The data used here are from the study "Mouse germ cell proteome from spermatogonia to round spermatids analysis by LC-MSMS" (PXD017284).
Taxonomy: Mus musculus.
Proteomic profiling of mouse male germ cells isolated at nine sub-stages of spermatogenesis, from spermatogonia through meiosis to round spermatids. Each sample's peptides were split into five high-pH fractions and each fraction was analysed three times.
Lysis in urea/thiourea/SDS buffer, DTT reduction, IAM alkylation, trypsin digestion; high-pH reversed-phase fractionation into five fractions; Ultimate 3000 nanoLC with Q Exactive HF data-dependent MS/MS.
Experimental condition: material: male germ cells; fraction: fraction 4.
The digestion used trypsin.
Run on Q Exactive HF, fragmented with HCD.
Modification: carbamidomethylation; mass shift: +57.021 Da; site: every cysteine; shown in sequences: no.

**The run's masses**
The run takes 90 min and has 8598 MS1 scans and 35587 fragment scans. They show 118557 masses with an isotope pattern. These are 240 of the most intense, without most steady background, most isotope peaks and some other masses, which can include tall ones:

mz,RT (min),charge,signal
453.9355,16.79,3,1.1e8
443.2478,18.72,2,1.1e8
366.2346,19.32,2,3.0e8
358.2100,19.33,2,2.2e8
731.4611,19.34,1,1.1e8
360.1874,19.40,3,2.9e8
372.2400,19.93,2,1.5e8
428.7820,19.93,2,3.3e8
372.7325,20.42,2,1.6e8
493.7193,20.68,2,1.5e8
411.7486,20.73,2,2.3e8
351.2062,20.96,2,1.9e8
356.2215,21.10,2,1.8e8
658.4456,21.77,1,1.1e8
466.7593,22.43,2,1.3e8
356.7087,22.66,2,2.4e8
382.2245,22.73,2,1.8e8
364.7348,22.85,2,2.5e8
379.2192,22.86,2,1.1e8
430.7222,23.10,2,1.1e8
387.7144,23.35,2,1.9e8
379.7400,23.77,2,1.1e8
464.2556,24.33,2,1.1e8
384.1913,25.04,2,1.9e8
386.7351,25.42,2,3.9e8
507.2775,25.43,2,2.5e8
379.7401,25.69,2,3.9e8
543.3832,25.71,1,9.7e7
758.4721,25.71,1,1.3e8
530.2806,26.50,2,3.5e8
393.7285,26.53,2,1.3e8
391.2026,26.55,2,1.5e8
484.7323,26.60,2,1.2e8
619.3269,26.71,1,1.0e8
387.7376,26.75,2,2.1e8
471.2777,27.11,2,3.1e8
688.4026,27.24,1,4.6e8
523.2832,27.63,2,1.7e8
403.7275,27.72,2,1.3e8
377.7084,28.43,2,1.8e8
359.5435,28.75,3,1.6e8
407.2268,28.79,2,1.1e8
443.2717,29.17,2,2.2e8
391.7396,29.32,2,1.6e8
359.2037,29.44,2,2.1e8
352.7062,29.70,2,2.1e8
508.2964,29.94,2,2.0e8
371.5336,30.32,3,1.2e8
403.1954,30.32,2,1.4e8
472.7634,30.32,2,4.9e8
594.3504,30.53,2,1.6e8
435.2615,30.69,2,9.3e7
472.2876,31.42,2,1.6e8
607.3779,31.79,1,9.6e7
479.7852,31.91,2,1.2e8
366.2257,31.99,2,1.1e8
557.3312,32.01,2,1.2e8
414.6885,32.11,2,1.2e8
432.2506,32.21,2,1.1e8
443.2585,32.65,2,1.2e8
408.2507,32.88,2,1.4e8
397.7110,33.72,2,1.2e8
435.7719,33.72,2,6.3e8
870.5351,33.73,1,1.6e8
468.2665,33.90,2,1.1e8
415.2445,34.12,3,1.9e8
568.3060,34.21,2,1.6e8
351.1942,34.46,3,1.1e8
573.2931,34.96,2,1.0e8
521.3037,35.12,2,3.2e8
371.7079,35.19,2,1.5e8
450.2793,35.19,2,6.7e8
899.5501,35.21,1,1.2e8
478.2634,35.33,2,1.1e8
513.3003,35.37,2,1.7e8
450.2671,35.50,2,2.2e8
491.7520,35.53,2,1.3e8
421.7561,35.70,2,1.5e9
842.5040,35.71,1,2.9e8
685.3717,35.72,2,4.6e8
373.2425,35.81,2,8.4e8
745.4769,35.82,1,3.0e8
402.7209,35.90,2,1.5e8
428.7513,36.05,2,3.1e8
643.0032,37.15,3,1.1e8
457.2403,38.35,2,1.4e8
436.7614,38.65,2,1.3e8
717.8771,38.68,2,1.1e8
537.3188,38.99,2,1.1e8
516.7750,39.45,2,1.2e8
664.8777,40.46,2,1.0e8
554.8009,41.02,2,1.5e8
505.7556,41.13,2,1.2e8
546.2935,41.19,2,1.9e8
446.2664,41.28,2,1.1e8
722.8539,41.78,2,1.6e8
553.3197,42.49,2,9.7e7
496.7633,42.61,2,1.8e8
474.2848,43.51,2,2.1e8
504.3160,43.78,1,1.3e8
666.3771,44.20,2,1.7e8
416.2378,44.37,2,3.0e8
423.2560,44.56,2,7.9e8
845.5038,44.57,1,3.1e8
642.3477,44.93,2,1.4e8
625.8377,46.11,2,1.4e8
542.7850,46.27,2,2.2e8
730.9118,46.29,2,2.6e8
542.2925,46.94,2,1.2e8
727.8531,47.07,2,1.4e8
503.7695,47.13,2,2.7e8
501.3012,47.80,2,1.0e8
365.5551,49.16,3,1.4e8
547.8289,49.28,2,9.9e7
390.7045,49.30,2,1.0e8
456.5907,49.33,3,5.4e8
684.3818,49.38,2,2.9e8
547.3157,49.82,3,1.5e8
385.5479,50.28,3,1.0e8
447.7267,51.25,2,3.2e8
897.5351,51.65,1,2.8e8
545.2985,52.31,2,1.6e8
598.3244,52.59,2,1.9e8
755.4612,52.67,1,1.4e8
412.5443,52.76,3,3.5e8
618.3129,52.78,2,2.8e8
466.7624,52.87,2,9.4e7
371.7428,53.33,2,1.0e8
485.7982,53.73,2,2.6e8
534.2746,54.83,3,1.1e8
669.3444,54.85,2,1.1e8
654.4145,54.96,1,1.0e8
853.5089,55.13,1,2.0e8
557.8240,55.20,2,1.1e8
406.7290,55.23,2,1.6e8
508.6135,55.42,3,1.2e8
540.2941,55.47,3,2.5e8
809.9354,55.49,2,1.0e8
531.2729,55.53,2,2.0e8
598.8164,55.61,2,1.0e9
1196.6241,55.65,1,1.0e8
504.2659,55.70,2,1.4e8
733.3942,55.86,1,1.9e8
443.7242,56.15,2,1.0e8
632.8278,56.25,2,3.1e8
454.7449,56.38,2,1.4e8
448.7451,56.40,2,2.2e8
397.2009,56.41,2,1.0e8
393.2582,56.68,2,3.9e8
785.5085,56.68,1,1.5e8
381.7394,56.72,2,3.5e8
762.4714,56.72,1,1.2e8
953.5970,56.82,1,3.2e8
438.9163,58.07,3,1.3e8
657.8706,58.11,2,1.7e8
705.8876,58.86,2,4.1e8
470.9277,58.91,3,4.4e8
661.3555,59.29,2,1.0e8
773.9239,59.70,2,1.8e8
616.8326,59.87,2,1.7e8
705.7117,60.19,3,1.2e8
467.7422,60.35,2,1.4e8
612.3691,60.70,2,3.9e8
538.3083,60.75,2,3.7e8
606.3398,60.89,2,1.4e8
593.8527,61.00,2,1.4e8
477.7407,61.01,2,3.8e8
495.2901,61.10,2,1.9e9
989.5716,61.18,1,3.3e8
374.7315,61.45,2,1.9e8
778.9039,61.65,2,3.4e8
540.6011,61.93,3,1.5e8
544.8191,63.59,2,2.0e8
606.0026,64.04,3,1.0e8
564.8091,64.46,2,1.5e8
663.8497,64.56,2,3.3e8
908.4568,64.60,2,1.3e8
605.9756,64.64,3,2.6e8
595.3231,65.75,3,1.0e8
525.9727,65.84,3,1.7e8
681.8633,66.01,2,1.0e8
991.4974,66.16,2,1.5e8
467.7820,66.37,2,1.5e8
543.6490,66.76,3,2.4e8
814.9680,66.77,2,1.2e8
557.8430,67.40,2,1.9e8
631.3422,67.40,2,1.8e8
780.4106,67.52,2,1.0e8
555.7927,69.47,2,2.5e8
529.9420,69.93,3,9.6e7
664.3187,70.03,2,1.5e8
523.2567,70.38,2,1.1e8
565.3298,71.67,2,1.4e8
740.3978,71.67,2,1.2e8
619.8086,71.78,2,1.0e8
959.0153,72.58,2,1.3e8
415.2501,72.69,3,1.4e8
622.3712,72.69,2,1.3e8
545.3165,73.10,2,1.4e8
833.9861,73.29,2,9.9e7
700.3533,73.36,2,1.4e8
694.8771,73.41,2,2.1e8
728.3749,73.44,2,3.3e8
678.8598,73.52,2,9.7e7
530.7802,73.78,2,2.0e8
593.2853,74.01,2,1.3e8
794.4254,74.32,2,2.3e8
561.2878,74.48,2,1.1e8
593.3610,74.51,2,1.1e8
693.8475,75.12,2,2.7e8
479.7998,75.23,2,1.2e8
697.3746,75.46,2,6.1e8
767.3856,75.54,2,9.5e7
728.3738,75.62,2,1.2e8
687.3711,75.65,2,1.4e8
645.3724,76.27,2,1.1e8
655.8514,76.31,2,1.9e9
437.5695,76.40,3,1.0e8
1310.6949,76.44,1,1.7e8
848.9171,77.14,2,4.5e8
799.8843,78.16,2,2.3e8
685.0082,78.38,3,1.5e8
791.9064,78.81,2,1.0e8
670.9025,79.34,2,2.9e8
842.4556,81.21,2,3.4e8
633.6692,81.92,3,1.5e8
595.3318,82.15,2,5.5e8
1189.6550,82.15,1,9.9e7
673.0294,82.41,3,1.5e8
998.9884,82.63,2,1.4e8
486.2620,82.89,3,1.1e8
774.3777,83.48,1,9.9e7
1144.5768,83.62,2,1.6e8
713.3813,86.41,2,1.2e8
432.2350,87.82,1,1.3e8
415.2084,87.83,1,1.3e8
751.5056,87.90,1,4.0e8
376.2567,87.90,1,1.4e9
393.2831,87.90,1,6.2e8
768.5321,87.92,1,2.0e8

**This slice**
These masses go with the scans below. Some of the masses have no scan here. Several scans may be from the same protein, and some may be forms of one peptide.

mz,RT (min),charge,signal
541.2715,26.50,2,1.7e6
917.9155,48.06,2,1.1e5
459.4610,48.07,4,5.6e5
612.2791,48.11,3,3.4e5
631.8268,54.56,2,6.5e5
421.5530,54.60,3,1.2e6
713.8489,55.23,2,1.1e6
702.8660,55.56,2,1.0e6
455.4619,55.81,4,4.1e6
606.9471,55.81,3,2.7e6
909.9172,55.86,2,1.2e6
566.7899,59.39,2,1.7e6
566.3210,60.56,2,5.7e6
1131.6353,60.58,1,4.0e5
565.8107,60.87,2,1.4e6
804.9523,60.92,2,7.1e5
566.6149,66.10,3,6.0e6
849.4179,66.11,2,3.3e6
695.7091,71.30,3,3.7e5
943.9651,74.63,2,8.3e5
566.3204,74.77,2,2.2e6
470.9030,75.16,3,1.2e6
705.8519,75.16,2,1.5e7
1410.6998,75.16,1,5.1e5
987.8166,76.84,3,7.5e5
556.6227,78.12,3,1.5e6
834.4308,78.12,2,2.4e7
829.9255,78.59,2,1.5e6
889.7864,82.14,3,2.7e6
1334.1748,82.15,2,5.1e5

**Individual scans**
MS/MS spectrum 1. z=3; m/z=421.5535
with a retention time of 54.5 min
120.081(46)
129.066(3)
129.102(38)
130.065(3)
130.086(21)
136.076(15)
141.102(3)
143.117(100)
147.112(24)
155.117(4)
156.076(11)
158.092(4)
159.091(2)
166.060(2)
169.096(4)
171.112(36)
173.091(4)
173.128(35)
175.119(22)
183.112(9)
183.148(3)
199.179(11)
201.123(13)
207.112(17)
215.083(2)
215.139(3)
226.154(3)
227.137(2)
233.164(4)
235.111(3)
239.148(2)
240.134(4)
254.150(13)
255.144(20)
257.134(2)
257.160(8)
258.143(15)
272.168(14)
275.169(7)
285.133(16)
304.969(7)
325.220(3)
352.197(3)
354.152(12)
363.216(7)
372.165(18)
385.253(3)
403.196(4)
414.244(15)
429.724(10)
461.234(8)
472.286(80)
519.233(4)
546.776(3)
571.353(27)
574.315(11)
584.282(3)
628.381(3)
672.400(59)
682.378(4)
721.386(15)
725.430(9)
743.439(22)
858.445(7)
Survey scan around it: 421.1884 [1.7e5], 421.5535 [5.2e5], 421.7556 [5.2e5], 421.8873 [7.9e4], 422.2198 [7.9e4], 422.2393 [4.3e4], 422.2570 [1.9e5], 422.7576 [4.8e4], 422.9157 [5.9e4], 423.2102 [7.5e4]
Explained peaks:
147.11	y1
275.17	y2
461.23	y4
574.32	y5
721.39	y6
858.45	y7
429.72	y7^2
546.78	y9^2
171.11	b2
258.14	b3
129.10	y1-H2O
130.09	y1-NH3
257.16	y2-H2O
240.13	b3-H2O
143.12	a2
354.15	int. SFH-H2O
372.17	int. SFH
519.23	int. SFHF
120.08	Imm-F
Peptide: AVSFHFLGEQK
Probability: 99%
Other possibilities: none
From: DNA polymerase delta catalytic subunit (Pold1, P52431)

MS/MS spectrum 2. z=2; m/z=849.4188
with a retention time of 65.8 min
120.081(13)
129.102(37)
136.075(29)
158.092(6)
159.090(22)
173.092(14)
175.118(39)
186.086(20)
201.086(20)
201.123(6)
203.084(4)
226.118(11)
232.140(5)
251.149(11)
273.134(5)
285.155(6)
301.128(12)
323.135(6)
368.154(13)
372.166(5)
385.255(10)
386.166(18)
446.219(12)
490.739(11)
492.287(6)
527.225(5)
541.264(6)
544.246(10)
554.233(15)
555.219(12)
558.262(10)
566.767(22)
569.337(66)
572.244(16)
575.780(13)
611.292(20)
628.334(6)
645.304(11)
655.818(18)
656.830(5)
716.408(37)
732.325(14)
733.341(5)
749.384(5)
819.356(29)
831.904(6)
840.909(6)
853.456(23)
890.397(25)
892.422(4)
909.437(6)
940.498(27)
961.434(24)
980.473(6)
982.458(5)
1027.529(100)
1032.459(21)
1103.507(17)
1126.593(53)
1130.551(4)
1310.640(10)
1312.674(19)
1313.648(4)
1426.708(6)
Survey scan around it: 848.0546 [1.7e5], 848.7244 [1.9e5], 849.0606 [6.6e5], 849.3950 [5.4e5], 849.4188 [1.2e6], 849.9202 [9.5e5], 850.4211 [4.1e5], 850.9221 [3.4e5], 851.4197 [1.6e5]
Explained peaks:
175.12	y1
385.26	y3
569.34	y5
716.41	y6
853.46	y7
940.50	y8
1027.53	y9
1126.59	y10
1312.67	y11
1426.71	y12
749.38	y13^2
201.09	b2
386.17	b4
572.24	b5
158.09	y1-NH3
368.15	b4-H2O
554.23	b5-H2O
555.22	b5-NH3
173.09	a2
544.25	a5
840.91	p-NH3^2
186.09	int. AN
273.13	int. NW-CO
301.13	int. NW
372.17	int. ANW
120.08	Imm-F
159.09	Imm-W
Peptide: EAANWVSSHFPSPIR
Probability: 99%
Other possibilities: none
From: DNA polymerase delta catalytic subunit (Pold1, P52431)

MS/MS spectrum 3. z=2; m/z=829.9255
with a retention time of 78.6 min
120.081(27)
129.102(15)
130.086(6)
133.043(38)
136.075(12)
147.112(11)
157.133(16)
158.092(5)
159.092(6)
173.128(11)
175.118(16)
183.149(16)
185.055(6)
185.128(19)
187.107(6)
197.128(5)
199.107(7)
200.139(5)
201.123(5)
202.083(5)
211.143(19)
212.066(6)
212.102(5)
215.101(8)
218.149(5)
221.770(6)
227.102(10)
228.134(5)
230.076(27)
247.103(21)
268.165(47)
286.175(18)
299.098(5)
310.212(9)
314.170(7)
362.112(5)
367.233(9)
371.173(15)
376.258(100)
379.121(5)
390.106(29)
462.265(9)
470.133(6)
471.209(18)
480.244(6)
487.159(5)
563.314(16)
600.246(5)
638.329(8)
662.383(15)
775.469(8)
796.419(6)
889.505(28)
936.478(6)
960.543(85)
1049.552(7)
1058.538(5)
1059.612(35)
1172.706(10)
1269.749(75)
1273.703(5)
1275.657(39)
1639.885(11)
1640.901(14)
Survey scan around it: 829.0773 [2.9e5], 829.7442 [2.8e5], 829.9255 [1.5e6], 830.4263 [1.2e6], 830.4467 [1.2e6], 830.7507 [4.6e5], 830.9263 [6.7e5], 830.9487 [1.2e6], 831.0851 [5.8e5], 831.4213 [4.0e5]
Explained peaks:
175.12	y1
462.27	y4
563.31	y5
662.38	y6
775.47	y7
889.51	y8
960.54	y9
1059.61	y10
1172.71	y11
1269.75	y12
230.08	b2
390.11	b3
487.16	b4
600.25	b5
158.09	y1-NH3
212.07	b2-H2O
470.13	b4-NH3
202.08	a2
362.11	a3
310.21	int. PLV
371.17	int. CPL
133.04	Imm-C(cam)
Peptide: DNCPLVANLVTSSLR
Probability: 99%
Other possibilities: none
From: DNA polymerase delta catalytic subunit (Pold1, P52431)
Likely also present: ALTVPELTQQVFDAK [z=2] - y1 147.11, b2 185.13, y2 218.15, b3 286.18, y4 480.24, y8 936.48, y9 1049.55, y11 1275.66

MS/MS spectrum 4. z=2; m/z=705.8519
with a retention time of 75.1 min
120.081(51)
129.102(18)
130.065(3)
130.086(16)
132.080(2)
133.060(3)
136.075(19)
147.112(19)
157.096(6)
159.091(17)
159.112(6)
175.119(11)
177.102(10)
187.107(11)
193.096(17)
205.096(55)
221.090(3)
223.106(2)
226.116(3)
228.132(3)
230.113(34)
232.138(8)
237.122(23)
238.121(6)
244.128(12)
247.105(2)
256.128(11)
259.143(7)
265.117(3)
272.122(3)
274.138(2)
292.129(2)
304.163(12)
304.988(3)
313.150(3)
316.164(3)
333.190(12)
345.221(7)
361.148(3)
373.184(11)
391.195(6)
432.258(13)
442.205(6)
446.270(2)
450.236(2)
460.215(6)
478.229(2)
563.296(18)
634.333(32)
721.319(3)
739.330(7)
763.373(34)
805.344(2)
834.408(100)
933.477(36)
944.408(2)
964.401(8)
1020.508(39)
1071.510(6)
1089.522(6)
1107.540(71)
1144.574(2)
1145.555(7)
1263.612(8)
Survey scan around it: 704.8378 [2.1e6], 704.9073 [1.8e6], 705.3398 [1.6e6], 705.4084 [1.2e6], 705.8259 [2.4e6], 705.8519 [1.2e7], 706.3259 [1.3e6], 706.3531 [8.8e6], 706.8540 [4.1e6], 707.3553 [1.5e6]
Explained peaks:
175.12	y1
232.14	y2
345.22	y3
432.26	y4
563.30	y5
634.33	y6
763.37	y7
834.41	y8
933.48	y9
1020.51	y10
1107.54	y11
1263.61	y13
205.10	b2
304.16	b3
391.20	b4
478.23	b5
1089.52	y11-H2O
373.18	b4-H2O
460.22	b5-H2O
177.10	a2
450.24	a5
129.10	int. GV-CO
157.10	int. GV
159.11	int. VS-CO
187.11	int. VS
226.12	int. GVS-H2O
244.13	int. GVS
256.13	int. VSS-H2O
272.12	int. AEA
274.14	int. VSS
120.08	Imm-F
Peptide: FGVSSVAEAMSLGR
Probability: 99%
Other possibilities: none
From: DNA polymerase delta catalytic subunit (Pold1, P52431)

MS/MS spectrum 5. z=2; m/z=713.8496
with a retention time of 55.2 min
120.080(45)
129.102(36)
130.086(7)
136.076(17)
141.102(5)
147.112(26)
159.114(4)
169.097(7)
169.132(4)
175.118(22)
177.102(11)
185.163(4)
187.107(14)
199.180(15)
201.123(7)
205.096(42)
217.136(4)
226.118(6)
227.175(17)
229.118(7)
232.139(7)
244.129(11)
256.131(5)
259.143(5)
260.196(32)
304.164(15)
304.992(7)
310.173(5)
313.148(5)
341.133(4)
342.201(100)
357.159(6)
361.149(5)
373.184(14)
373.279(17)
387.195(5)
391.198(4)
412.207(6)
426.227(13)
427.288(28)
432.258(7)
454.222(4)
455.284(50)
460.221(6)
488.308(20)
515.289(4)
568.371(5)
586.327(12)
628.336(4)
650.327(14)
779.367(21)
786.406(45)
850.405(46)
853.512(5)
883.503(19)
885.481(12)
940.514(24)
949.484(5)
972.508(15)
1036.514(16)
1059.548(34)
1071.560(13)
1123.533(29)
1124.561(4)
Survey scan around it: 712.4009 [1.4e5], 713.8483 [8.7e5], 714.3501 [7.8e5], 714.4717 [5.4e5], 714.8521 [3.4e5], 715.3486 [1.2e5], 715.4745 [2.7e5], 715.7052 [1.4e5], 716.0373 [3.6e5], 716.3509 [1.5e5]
Relative to scan 4, the neutral mass is about 16.00 Da heavier. Recurring here: scan 4's b2, b3, b4, y1, y2 and y4. Moved by the same mass: scan 4's y6 to 650.33, y7 to 779.37, y8 to 850.41, y9 to 949.48, y10 to 1036.51.
Explained peaks:
175.12	y1
232.14	y2
432.26	y4
650.33	y6
779.37	y7
850.41	y8
949.48	y9
1036.51	y10
1123.53	y11
205.10	b2
304.16	b3
391.20	b4
515.29	y5-CH4SO
586.33	y6-CH4SO
786.41	y8-CH4SO
885.48	y9-CH4SO
972.51	y10-CH4SO
373.18	b4-H2O
460.22	b5-H2O
177.10	a2
226.12	int. GVS-H2O
244.13	int. GVS
120.08	Imm-F
Peptide: FGVSSVAEAM[+15.9949]SLGR
Probability: 99%
Other possibilities: none
From: DNA polymerase delta catalytic subunit (Pold1, P52431)

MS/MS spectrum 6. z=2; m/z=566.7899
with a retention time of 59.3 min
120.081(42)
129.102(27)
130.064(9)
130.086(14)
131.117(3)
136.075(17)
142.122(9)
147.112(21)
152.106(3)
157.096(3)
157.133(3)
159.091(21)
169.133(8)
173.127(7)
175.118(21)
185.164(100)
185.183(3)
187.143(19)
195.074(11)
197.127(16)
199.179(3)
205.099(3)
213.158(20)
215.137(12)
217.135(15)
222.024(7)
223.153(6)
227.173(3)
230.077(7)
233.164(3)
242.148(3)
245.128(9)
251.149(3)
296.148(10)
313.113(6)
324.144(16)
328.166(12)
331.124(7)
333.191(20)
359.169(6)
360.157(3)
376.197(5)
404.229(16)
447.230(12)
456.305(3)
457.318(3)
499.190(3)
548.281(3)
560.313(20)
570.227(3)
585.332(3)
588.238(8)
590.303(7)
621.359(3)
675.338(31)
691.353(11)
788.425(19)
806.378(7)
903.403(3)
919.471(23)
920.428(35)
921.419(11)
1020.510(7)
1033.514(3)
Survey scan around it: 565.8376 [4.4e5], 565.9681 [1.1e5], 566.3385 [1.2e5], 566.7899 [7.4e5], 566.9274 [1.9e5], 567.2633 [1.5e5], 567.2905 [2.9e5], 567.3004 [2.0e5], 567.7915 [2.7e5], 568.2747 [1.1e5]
Explained peaks:
147.11	y1
333.19	y2
404.23	y3
590.30	y4
691.35	y5
806.38	y6
920.43	y7
1033.51	y8
213.16	b2
129.10	y1-H2O
130.09	y1-NH3
903.40	y7-NH3
185.16	a2
313.11	int. NDT-H2O
331.12	int. NDT
359.17	int. TWA
159.09	Imm-W
Peptide: VINDTWAWK
Probability: 99%
Other possibilities: none
From: Hypoxia up-regulated protein 1 (Hyou1, Q9JKR6)

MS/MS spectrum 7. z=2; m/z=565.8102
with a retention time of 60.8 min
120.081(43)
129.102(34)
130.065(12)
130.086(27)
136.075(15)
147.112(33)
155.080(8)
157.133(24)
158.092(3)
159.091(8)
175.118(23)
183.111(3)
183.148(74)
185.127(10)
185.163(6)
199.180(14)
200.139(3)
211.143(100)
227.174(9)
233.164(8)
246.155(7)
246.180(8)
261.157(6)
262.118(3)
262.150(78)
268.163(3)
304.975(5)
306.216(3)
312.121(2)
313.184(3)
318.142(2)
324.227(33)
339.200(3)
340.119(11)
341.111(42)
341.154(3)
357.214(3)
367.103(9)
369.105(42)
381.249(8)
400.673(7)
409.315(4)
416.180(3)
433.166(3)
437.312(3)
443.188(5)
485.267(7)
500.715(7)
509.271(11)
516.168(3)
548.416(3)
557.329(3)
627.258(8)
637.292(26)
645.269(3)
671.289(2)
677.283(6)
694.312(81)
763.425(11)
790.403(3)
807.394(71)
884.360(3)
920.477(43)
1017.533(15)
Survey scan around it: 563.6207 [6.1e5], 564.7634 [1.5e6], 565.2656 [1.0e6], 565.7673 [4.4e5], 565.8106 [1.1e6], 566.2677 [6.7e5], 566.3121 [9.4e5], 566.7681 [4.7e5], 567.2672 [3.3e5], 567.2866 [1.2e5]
Explained peaks:
175.12	y1
262.15	y2
637.29	y5
694.31	y6
807.39	y7
920.48	y8
1017.53	y9
509.27	y9^2
211.14	b2
324.23	b3
437.31	b4
158.09	y1-NH3
677.28	y6-NH3
306.22	b3-H2O
183.15	a2
409.32	a4
155.08	int. GP
199.18	int. LL-CO
227.17	int. LL
268.16	int. LGP
318.14	int. GPY
381.25	int. PLLG
136.08	Imm-Y
Peptide: LPLLGPYDSR
Probability: 99%
Other possibilities: none
From: Histone deacetylase 5 (Hdac5, Q9Z2V6)

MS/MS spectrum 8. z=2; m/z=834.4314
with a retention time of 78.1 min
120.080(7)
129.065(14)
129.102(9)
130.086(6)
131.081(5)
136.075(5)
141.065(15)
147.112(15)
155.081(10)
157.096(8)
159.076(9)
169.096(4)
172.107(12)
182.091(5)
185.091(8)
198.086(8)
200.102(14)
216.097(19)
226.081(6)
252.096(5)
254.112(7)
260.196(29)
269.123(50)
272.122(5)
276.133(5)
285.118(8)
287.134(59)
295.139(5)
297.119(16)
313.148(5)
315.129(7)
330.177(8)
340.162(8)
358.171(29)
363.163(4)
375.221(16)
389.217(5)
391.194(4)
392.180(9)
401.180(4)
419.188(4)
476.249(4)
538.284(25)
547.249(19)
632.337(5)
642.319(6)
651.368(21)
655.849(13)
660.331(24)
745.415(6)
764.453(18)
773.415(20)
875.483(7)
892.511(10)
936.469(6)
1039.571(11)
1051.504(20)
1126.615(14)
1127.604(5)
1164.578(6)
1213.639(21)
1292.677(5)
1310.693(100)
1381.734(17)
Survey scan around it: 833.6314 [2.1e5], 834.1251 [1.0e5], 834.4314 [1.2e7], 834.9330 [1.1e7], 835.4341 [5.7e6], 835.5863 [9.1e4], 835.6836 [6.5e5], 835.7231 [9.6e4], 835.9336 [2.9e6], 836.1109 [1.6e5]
Explained peaks:
147.11	y1
260.20	y2
375.22	y3
538.28	y4
651.37	y5
764.45	y6
892.51	y7
1039.57	y8
1126.62	y9
1213.64	y10
1310.69	y11
655.85	y11^2
1381.73	y12
159.08	b2
287.13	b3
358.17	b4
129.10	y1-H2O
130.09	y1-NH3
875.48	y7-NH3
1292.68	y11-H2O
141.07	b2-H2O
269.12	b3-H2O
340.16	b4-H2O
131.08	a2
330.18	a4
157.10	int. PS-CO
169.10	int. AP
172.11	int. QA-CO
185.09	int. PS
198.09	int. SQ-H2O
200.10	int. QA
216.10	int. SQ
254.11	int. PSS-H2O
272.12	int. PSS
276.13	int. FQ
363.16	int. SFQ
389.22	int. FQL
392.18	int. LYD
419.19	int. PSSF
476.25	int. SFQL
547.25	int. PSSFQ
660.33	int. PSSFQL
120.08	Imm-F
136.08	Imm-Y
Peptide: ASQAPSSFQLLYDLK
Probability: 99%
Other possibilities: none
From: C-1-tetrahydrofolate synthase, cytoplasmic (Mthfd1, Q922D8)

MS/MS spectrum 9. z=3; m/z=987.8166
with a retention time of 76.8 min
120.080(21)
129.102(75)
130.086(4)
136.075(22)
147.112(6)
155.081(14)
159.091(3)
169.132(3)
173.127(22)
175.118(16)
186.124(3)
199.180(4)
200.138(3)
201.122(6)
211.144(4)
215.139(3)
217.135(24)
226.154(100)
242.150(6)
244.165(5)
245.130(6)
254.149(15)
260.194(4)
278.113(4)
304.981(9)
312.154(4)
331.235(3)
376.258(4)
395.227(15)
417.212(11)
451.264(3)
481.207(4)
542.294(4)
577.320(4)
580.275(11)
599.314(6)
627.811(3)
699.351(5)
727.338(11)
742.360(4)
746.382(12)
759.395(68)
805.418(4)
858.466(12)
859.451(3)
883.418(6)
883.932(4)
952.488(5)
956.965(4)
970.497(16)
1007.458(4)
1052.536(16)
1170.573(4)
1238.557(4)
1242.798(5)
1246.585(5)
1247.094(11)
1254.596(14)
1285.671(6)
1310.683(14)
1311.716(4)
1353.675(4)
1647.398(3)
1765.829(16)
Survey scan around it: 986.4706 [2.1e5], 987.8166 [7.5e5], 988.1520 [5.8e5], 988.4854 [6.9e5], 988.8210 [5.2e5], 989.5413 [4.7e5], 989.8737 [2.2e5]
Explained peaks:
175.12	y1
759.40	y7
858.47	y8
1052.54	y10
1254.60	y12
627.81	y12^2
1353.68	y13
1765.83	y16
883.42	y16^2
956.97	y17^2
1246.59	y22^2
245.13	b2
186.12	y3-H2O^2
742.36	y7-NH3
217.14	a2
254.15	int. PGV
417.21	int. PGVY
580.28	int. PGVYY
727.34	int. PGVYYF
120.08	Imm-F
136.08	Imm-Y
159.09	Imm-W
1247.09	y22^2 M+1
Peptide: MLPKPGVYYFPWEVSDGHVPEGSTLR
Probability: 90%
Other possibilities: none
From: CST complex subunit TEN1 (Ten1, Q9D7K2)

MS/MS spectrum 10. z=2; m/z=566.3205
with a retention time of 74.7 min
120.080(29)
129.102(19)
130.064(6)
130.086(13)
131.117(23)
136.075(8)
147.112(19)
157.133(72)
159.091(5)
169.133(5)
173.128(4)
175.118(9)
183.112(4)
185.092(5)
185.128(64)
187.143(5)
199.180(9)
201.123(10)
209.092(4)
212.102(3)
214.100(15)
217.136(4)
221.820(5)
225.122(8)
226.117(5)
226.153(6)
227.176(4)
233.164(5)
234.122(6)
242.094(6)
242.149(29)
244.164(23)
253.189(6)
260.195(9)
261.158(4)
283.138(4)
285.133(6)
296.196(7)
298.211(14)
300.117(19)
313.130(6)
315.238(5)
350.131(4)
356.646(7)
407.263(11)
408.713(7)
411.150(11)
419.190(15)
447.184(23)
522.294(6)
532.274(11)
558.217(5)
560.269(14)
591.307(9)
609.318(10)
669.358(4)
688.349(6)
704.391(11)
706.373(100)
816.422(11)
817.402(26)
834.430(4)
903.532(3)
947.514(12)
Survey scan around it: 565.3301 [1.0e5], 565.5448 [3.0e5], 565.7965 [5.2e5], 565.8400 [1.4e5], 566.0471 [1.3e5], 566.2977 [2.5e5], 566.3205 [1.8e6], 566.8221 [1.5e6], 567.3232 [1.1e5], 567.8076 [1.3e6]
Explained peaks:
147.11	y1
260.20	y2
407.26	y3
522.29	y4
609.32	y5
706.37	y6
834.43	y7
947.51	y8
185.13	b2
298.21	b3
129.10	y1-H2O
130.09	y1-NH3
591.31	y5-H2O
816.42	y7-H2O
817.40	y7-NH3
408.71	y7-H2O^2
157.13	a2
185.09	int. PS
199.18	int. LL-CO
226.12	int. QP
227.18	int. LL
233.16	int. FL-CO
242.15	int. LQ
261.16	int. FL
300.12	int. PSD
350.13	int. SDF
447.18	int. PSDF
560.27	int. PSDFL
120.08	Imm-F
Peptide: ALLQPSDFLK
Probability: 99%
Other possibilities: none
From: Pleckstrin homology domain-containing family G member 5 (Plekhg5, Q66T02)

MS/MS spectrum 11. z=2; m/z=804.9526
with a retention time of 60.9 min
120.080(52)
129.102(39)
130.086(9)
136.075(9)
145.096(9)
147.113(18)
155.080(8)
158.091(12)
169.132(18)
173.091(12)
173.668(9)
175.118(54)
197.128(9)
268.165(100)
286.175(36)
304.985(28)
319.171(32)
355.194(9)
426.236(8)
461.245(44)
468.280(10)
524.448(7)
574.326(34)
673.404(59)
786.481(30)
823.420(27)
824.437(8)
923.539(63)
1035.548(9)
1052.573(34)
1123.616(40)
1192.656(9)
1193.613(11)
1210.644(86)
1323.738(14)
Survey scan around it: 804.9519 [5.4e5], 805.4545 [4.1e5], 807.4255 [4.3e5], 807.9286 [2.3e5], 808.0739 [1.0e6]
Explained peaks:
175.12	y1
461.25	y5
574.33	y6
673.40	y7
786.48	y8
923.54	y9
1052.57	y10
1123.62	y11
1210.64	y12
1323.74	y13
173.09	b2
286.18	b3
823.42	b8
158.09	y1-NH3
1035.55	y10-NH3
1192.66	y12-H2O
1193.61	y12-NH3
155.08	b2-H2O
268.17	b3-H2O
468.28	b5-H2O
145.10	a2
Peptide: ATLLSAEHIVIATGGR
Probability: 99%
Other possibilities: none
From: Thioredoxin reductase 2, mitochondrial (Txnrd2, Q9JLT4)

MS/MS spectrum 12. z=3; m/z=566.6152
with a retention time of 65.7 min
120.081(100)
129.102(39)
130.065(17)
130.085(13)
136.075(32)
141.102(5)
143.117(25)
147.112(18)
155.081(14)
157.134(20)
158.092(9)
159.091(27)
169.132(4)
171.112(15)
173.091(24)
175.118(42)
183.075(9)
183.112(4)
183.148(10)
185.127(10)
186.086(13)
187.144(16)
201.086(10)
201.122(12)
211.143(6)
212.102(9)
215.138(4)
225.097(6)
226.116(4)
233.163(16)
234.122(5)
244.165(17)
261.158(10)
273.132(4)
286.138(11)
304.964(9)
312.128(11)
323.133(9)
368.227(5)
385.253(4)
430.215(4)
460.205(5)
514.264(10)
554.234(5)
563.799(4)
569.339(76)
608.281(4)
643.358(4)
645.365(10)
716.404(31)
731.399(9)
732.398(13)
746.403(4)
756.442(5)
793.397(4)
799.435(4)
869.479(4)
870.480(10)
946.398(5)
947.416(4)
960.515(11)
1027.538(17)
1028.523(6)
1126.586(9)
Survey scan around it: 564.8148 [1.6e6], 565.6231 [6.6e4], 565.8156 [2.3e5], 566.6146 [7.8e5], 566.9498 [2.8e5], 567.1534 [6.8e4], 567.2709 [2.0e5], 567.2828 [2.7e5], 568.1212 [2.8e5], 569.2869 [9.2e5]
The same neutral mass as scan 2, in a different charge state and at about the same time. The peaks in common include scan 2's b2, y1, y3, y5, y6, y9 and y10.
Explained peaks:
175.12	y1
385.25	y3
569.34	y5
716.40	y6
1027.54	y9
514.26	y9^2
1126.59	y10
563.80	y10^2
201.09	b2
158.09	y1-NH3
368.23	y3-NH3
183.08	b2-H2O
554.23	b5-H2O
173.09	a2
183.15	int. PI-CO
186.09	int. AN
211.14	int. PI
225.10	int. SH
312.13	int. SSH
120.08	Imm-F
159.09	Imm-W
Peptide: EAANWVSSHFPSPIR
Probability: 99%
Other possibilities: none
From: DNA polymerase delta catalytic subunit (Pold1, P52431)

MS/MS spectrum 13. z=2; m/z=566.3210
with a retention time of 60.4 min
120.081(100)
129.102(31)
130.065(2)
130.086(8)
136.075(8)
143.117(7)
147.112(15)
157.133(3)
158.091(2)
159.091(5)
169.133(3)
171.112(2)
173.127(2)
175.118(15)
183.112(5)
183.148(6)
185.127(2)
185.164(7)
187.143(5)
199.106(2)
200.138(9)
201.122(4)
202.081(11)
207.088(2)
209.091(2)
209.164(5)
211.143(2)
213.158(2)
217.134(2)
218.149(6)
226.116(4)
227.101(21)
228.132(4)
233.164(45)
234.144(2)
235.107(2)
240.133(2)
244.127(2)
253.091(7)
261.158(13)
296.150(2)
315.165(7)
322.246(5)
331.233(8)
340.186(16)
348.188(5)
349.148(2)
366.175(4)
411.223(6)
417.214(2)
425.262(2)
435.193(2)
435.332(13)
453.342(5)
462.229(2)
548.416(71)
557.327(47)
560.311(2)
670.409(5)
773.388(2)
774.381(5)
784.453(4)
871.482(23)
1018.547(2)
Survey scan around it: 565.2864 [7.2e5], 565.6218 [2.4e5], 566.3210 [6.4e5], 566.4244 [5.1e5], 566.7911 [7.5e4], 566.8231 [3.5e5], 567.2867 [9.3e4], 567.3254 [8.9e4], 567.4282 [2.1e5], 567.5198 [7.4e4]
Explained peaks:
147.11	y1
218.15	y2
331.23	y3
557.33	y5
670.41	y6
784.45	y7
871.48	y8
1018.55	y9
261.16	b2
348.19	b3
462.23	b4
129.10	y1-H2O
130.09	y1-NH3
200.14	y2-H2O
201.12	y2-NH3
233.16	a2
157.13	int. IA-CO
183.15	int. IP-CO
185.13	int. IA
199.11	int. PE-CO
202.08	int. SN
209.09	int. PE-H2O
211.14	int. IP
227.10	int. PE
228.13	int. NI
235.11	int. FS
315.17	int. SNI
340.19	int. IPE
349.15	int. FSN
411.22	int. PEIA
120.08	Imm-F
Peptide: LFSNIPEIAK
Probability: 99%
Other possibilities: none
From: Pleckstrin homology domain-containing family G member 5 (Plekhg5, Q66T02)

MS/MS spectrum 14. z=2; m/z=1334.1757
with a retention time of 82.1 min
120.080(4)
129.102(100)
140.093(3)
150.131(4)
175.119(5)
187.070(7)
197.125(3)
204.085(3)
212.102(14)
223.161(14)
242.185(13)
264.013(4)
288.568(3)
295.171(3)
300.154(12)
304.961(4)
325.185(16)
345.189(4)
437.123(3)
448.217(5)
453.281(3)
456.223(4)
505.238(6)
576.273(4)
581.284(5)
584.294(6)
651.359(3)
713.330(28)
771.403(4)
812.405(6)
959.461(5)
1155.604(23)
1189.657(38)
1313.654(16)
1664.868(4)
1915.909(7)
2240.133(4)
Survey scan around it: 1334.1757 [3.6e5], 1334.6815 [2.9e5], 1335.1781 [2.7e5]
Explained peaks:
448.22	y4
505.24	y5
576.27	y6
713.33	y7
812.41	y8
959.46	y9
1155.60	y11
1313.65	y13
1915.91	y18
2240.13	y21
187.07	b2
300.15	b3
325.19	int. PNL
453.28	int. IKPN
456.22	int. PNLM
651.36	int. PVFVHA
120.08	Imm-F
Peptide: DAIKPNLMQTLEGTPVFVHAGPFAN
Probability: 99%
Other possibilities: none
From: C-1-tetrahydrofolate synthase, cytoplasmic (Mthfd1, Q922D8) (or a close relative)

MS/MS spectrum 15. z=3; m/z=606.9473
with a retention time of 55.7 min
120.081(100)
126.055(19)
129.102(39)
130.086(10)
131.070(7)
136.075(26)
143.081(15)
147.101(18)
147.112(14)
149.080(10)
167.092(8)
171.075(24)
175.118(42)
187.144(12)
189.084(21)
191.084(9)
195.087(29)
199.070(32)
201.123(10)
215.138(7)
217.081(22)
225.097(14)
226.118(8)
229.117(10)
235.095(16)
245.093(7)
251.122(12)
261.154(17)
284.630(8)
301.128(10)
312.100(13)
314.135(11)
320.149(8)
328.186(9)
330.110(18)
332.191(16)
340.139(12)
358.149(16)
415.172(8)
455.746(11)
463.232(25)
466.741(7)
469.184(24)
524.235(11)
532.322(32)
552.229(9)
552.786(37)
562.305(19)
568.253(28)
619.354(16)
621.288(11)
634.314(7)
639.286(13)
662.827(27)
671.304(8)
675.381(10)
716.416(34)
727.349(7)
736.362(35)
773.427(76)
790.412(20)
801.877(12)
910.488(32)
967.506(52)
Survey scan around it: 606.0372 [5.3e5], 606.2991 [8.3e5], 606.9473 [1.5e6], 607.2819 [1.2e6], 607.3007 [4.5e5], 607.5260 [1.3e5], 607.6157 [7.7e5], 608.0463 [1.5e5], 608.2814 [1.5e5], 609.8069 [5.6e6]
Explained peaks:
175.12	y1
532.32	y4
619.35	y5
773.43	y7
910.49	y8
455.75	y8^2
967.51	y9
552.79	y10^2
634.31	y11^2
662.83	y12^2
736.36	y13^2
801.88	y14^2
217.08	b2
199.07	b2-H2O
330.11	b3-H2O
189.08	a2
167.09	int. HG-CO
195.09	int. HG
301.13	int. YH
358.15	int. GYH
415.17	int. GYHG
120.08	Imm-F
136.08	Imm-Y
Peptide: ESMFGYHGHGPSPFLR
Probability: 99%
Other possibilities: none
From: DNA polymerase delta catalytic subunit (Pold1, P52431)

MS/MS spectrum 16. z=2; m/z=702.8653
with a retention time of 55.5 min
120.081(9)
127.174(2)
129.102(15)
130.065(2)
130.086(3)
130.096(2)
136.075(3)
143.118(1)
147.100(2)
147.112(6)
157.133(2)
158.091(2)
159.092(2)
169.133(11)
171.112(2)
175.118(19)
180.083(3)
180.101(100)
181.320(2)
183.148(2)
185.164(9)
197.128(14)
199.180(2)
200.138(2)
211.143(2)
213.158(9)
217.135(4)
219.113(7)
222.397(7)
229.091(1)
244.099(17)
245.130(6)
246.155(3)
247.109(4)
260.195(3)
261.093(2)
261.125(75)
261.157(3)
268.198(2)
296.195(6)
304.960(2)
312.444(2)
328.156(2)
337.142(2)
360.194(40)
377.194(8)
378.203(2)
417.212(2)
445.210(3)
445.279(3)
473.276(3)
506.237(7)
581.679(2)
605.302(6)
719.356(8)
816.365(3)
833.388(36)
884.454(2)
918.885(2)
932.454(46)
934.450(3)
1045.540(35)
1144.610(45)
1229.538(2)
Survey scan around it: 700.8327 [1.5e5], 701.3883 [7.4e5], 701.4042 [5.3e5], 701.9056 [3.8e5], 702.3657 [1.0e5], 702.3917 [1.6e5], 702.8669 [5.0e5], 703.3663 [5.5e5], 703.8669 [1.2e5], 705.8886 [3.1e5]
Explained peaks:
175.12	y1
246.16	y2
377.19	y3
506.24	y4
605.30	y5
719.36	y6
833.39	y7
932.45	y8
1045.54	y9
1144.61	y10
261.13	b2
360.19	b3
473.28	b4
158.09	y1-NH3
816.37	y7-NH3
197.13	b2-CH4SO
296.20	b3-CH4SO
445.28	a4
185.16	int. VL-CO
213.16	int. VL
219.11	int. M[+15.9949]V-CO
229.09	int. NN
247.11	int. M[+15.9949]V
Peptide: LM[+15.9949]VLVNNVEMAR
Probability: 99%
Other possibilities: none
From: DNA polymerase delta catalytic subunit (Pold1, P52431)

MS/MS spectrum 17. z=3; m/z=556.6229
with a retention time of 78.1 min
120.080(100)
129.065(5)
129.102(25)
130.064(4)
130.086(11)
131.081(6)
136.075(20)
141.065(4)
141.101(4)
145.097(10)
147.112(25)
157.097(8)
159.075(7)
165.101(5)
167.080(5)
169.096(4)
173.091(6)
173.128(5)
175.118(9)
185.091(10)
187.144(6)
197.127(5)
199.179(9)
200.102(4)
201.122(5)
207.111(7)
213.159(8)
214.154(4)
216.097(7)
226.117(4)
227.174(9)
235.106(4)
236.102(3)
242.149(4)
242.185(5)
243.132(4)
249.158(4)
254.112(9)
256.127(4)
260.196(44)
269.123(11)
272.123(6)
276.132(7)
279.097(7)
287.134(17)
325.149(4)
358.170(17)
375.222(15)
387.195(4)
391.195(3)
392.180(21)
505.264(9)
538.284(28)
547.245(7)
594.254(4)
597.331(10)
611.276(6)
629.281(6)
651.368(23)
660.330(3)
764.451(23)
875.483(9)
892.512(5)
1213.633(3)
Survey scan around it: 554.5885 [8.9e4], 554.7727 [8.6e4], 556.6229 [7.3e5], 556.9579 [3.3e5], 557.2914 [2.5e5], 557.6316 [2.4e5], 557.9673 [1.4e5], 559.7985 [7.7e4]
Same neutral mass as scan 8, in a different charge state and at about the same time. The peaks in common include scan 8's y1, y2, y3, y4, y5, y6, y7 and y10.
Explained peaks:
147.11	y1
260.20	y2
375.22	y3
538.28	y4
651.37	y5
764.45	y6
892.51	y7
1213.63	y10
159.08	b2
287.13	b3
358.17	b4
629.28	b7
129.10	y1-H2O
130.09	y1-NH3
242.19	y2-H2O
875.48	y7-NH3
141.07	b2-H2O
269.12	b3-H2O
611.28	b7-H2O
131.08	a2
141.10	int. AP-CO
157.10	int. PS-CO
167.08	int. PS-H2O
169.10	int. AP
185.09	int. PS
199.18	int. LL-CO
200.10	int. QA
207.11	int. SF-CO
214.15	int. QL-CO
216.10	int. SQ
227.17	int. LL
235.11	int. SF
242.15	int. QL
254.11	int. PSS-H2O
256.13	int. APS
272.12	int. PSS
276.13	int. FQ
279.10	int. YD
392.18	int. LYD
505.26	int. LLYD
547.25	int. PSSFQ
660.33	int. PSSFQL
120.08	Imm-F
136.08	Imm-Y
Peptide: ASQAPSSFQLLYDLK
Probability: 99%
Other possibilities: none
From: C-1-tetrahydrofolate synthase, cytoplasmic (Mthfd1, Q922D8)

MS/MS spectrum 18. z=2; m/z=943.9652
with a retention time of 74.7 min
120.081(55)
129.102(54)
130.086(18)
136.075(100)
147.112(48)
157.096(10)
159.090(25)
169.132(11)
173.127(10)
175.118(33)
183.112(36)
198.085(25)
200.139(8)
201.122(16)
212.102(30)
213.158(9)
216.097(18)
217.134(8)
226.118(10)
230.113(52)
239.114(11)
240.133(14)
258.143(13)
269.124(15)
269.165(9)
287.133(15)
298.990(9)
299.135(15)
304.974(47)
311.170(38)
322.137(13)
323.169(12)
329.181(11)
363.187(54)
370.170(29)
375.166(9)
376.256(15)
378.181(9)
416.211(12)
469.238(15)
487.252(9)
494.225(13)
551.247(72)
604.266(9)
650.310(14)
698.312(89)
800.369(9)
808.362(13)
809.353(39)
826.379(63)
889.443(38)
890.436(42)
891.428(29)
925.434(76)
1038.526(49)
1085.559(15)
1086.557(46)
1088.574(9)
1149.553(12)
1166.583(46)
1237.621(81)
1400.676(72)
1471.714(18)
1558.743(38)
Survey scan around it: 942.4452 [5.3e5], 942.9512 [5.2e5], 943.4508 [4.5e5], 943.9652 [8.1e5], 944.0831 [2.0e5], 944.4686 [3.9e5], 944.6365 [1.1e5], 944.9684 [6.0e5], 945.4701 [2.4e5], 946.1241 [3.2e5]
Explained peaks:
147.11	y1
363.19	y3
494.23	y4
551.25	y5
698.31	y6
826.38	y7
925.43	y8
1038.53	y9
1166.58	y10
1237.62	y11
1400.68	y12
1471.71	y13
1558.74	y14
201.12	b2
329.18	b3
416.21	b4
487.25	b5
650.31	b6
129.10	y1-H2O
130.09	y1-NH3
258.14	y2-H2O
808.36	y7-H2O
809.35	y7-NH3
1149.55	y10-NH3
183.11	b2-H2O
311.17	b3-H2O
469.24	b5-H2O
173.13	a2
198.09	int. QS-H2O
212.10	int. TQ-H2O
213.16	int. IV
216.10	int. QS
230.11	int. TQ
269.12	int. QSA-H2O
287.13	int. QSA
322.14	int. SAY
120.08	Imm-F
136.08	Imm-Y
Peptide: VTQSAYAQIVQFGMSEK
Probability: 99%
Other possibilities: none
From: Mitochondrial inner membrane m-AAA protease component AFG3L1 (Afg3l1, Q920A7)

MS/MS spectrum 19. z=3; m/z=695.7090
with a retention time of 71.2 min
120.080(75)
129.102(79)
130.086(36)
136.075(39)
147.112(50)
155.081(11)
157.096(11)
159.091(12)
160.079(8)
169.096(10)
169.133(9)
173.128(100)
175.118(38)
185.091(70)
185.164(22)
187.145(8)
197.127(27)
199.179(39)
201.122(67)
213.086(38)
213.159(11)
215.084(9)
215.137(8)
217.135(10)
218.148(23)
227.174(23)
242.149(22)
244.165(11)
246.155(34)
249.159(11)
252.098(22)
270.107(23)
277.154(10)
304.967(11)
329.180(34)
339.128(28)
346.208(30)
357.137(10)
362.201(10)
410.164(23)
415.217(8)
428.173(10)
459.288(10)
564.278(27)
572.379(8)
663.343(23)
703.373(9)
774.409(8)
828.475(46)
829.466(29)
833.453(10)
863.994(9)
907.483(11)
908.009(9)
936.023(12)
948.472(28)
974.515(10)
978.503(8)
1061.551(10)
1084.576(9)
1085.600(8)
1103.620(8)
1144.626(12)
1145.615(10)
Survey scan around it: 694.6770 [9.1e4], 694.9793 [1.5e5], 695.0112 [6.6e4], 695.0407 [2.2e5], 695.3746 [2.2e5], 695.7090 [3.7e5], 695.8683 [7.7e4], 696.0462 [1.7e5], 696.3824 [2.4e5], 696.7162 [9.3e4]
Explained peaks:
147.11	y1
218.15	y2
346.21	y4
459.29	y5
572.38	y6
828.48	y16^2
863.99	y17^2
936.02	y19^2
213.09	b2
270.11	b3
357.14	b4
428.17	b5
129.10	y1-H2O
130.09	y1-NH3
201.12	y2-NH3
329.18	y4-NH3
252.10	b3-H2O
339.13	b4-H2O
410.16	b5-H2O
185.09	a2
155.08	int. PG
169.10	int. AP
169.13	int. VP-CO
185.16	int. VI-CO
197.13	int. VP
199.18	int. II-CO
213.16	int. VI
227.17	int. II
242.15	int. IGA
136.08	Imm-Y
Peptide: DPGSAPSLGDRVPYVIIGAAK via the M+2 peak
Probability: 90%
Other possibilities: none
From: DNA polymerase delta catalytic subunit (Pold1, P52431)

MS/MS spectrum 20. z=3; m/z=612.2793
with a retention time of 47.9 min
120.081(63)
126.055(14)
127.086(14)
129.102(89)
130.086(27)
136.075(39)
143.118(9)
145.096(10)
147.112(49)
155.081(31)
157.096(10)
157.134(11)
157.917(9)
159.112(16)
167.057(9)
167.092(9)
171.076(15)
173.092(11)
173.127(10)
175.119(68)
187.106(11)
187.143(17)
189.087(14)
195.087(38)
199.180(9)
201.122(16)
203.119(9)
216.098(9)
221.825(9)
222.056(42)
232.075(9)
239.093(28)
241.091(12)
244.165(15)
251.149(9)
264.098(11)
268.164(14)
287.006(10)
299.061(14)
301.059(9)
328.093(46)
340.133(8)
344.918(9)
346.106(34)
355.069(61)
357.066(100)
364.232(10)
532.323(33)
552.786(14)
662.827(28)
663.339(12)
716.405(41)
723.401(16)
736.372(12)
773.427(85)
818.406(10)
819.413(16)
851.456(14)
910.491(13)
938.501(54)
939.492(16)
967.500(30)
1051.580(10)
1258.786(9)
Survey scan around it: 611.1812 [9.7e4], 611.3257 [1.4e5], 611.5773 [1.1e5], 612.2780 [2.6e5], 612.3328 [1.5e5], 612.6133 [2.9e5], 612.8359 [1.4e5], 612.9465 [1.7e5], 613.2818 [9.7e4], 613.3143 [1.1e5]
Relative to scan 15, the neutral mass is about 16.00 Da heavier. Recurring here: that scan's y1, y4, y7, y8, y9, y10^2, y12^2 and y13^2.
Explained peaks:
175.12	y1
532.32	y4
716.41	y6
773.43	y7
910.49	y8
967.50	y9
552.79	y10^2
662.83	y12^2
736.37	y13^2
346.11	b3-H2O
189.09	a2
120.08	Imm-F
136.08	Imm-Y
Peptide: ESM[+15.9949]FGYHGHGPSPFLR
Probability: 99%
Other possibilities: none
From: DNA polymerase delta catalytic subunit (Pold1, P52431)

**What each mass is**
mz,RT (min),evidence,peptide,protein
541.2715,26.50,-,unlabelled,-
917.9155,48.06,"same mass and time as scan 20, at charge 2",ESM[+15.9949]FGYHGHGPSPFLR,Pold1
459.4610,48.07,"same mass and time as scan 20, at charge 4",ESM[+15.9949]FGYHGHGPSPFLR,Pold1
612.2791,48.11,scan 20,ESM[+15.9949]FGYHGHGPSPFLR,Pold1
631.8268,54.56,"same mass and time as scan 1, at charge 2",AVSFHFLGEQK,Pold1
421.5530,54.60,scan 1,AVSFHFLGEQK,Pold1
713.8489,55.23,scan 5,FGVSSVAEAM[+15.9949]SLGR,Pold1
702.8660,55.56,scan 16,LM[+15.9949]VLVNNVEMAR,Pold1
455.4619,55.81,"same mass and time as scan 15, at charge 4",ESMFGYHGHGPSPFLR,Pold1
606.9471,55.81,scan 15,ESMFGYHGHGPSPFLR,Pold1
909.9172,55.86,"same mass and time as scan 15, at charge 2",ESMFGYHGHGPSPFLR,Pold1
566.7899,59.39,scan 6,VINDTWAWK,Hyou1
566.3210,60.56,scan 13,LFSNIPEIAK,Plekhg5
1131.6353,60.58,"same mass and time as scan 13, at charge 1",LFSNIPEIAK,Plekhg5
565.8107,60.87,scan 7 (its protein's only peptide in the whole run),LPLLGPYDSR,Hdac5 (rests on one peptide)
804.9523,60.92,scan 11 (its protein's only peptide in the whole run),ATLLSAEHIVIATGGR,Txnrd2 (rests on one peptide)
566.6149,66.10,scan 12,EAANWVSSHFPSPIR,Pold1
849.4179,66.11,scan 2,EAANWVSSHFPSPIR,Pold1
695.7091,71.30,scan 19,DPGSAPSLGDRVPYVIIGAAK via the M+2 peak,Pold1
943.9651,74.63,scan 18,VTQSAYAQIVQFGMSEK,Afg3l1
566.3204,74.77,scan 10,ALLQPSDFLK,Plekhg5
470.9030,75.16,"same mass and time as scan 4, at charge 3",FGVSSVAEAMSLGR,Pold1
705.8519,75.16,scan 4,FGVSSVAEAMSLGR,Pold1
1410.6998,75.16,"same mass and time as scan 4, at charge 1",FGVSSVAEAMSLGR,Pold1
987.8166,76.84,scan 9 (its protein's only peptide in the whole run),MLPKPGVYYFPWEVSDGHVPEGSTLR,Ten1 (rests on one peptide)
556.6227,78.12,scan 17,ASQAPSSFQLLYDLK,Mthfd1
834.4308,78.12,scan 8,ASQAPSSFQLLYDLK,Mthfd1
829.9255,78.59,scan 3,DNCPLVANLVTSSLR,Pold1
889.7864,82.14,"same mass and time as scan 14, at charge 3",DAIKPNLMQTLEGTPVFVHAGPFAN,Mthfd1 (or a close relative)
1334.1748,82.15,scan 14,DAIKPNLMQTLEGTPVFVHAGPFAN,Mthfd1 (or a close relative)

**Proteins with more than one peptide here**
- Scans 1, 2, 3, 4, 5, 12, 15, 16, 19 and 20: 7 peptides of DNA polymerase delta catalytic subunit (Pold1, P52431). These scans cover residues 194-209, 474-484, 524-535, 761-789, 833-847 and 909-929 of its 1105 residues.
- Scans 8, 14 and 17: 2 peptides of C-1-tetrahydrofolate synthase, cytoplasmic (Mthfd1, Q922D8). These scans cover residues 617-641 and 805-819 of its 935 residues. 1 of the peptides could also come from a close relative.
- Scans 10 and 13: 2 peptides of Pleckstrin homology domain-containing family G member 5 (Plekhg5, Q66T02). These scans cover residues 453-462 and 484-493 of its 1073 residues.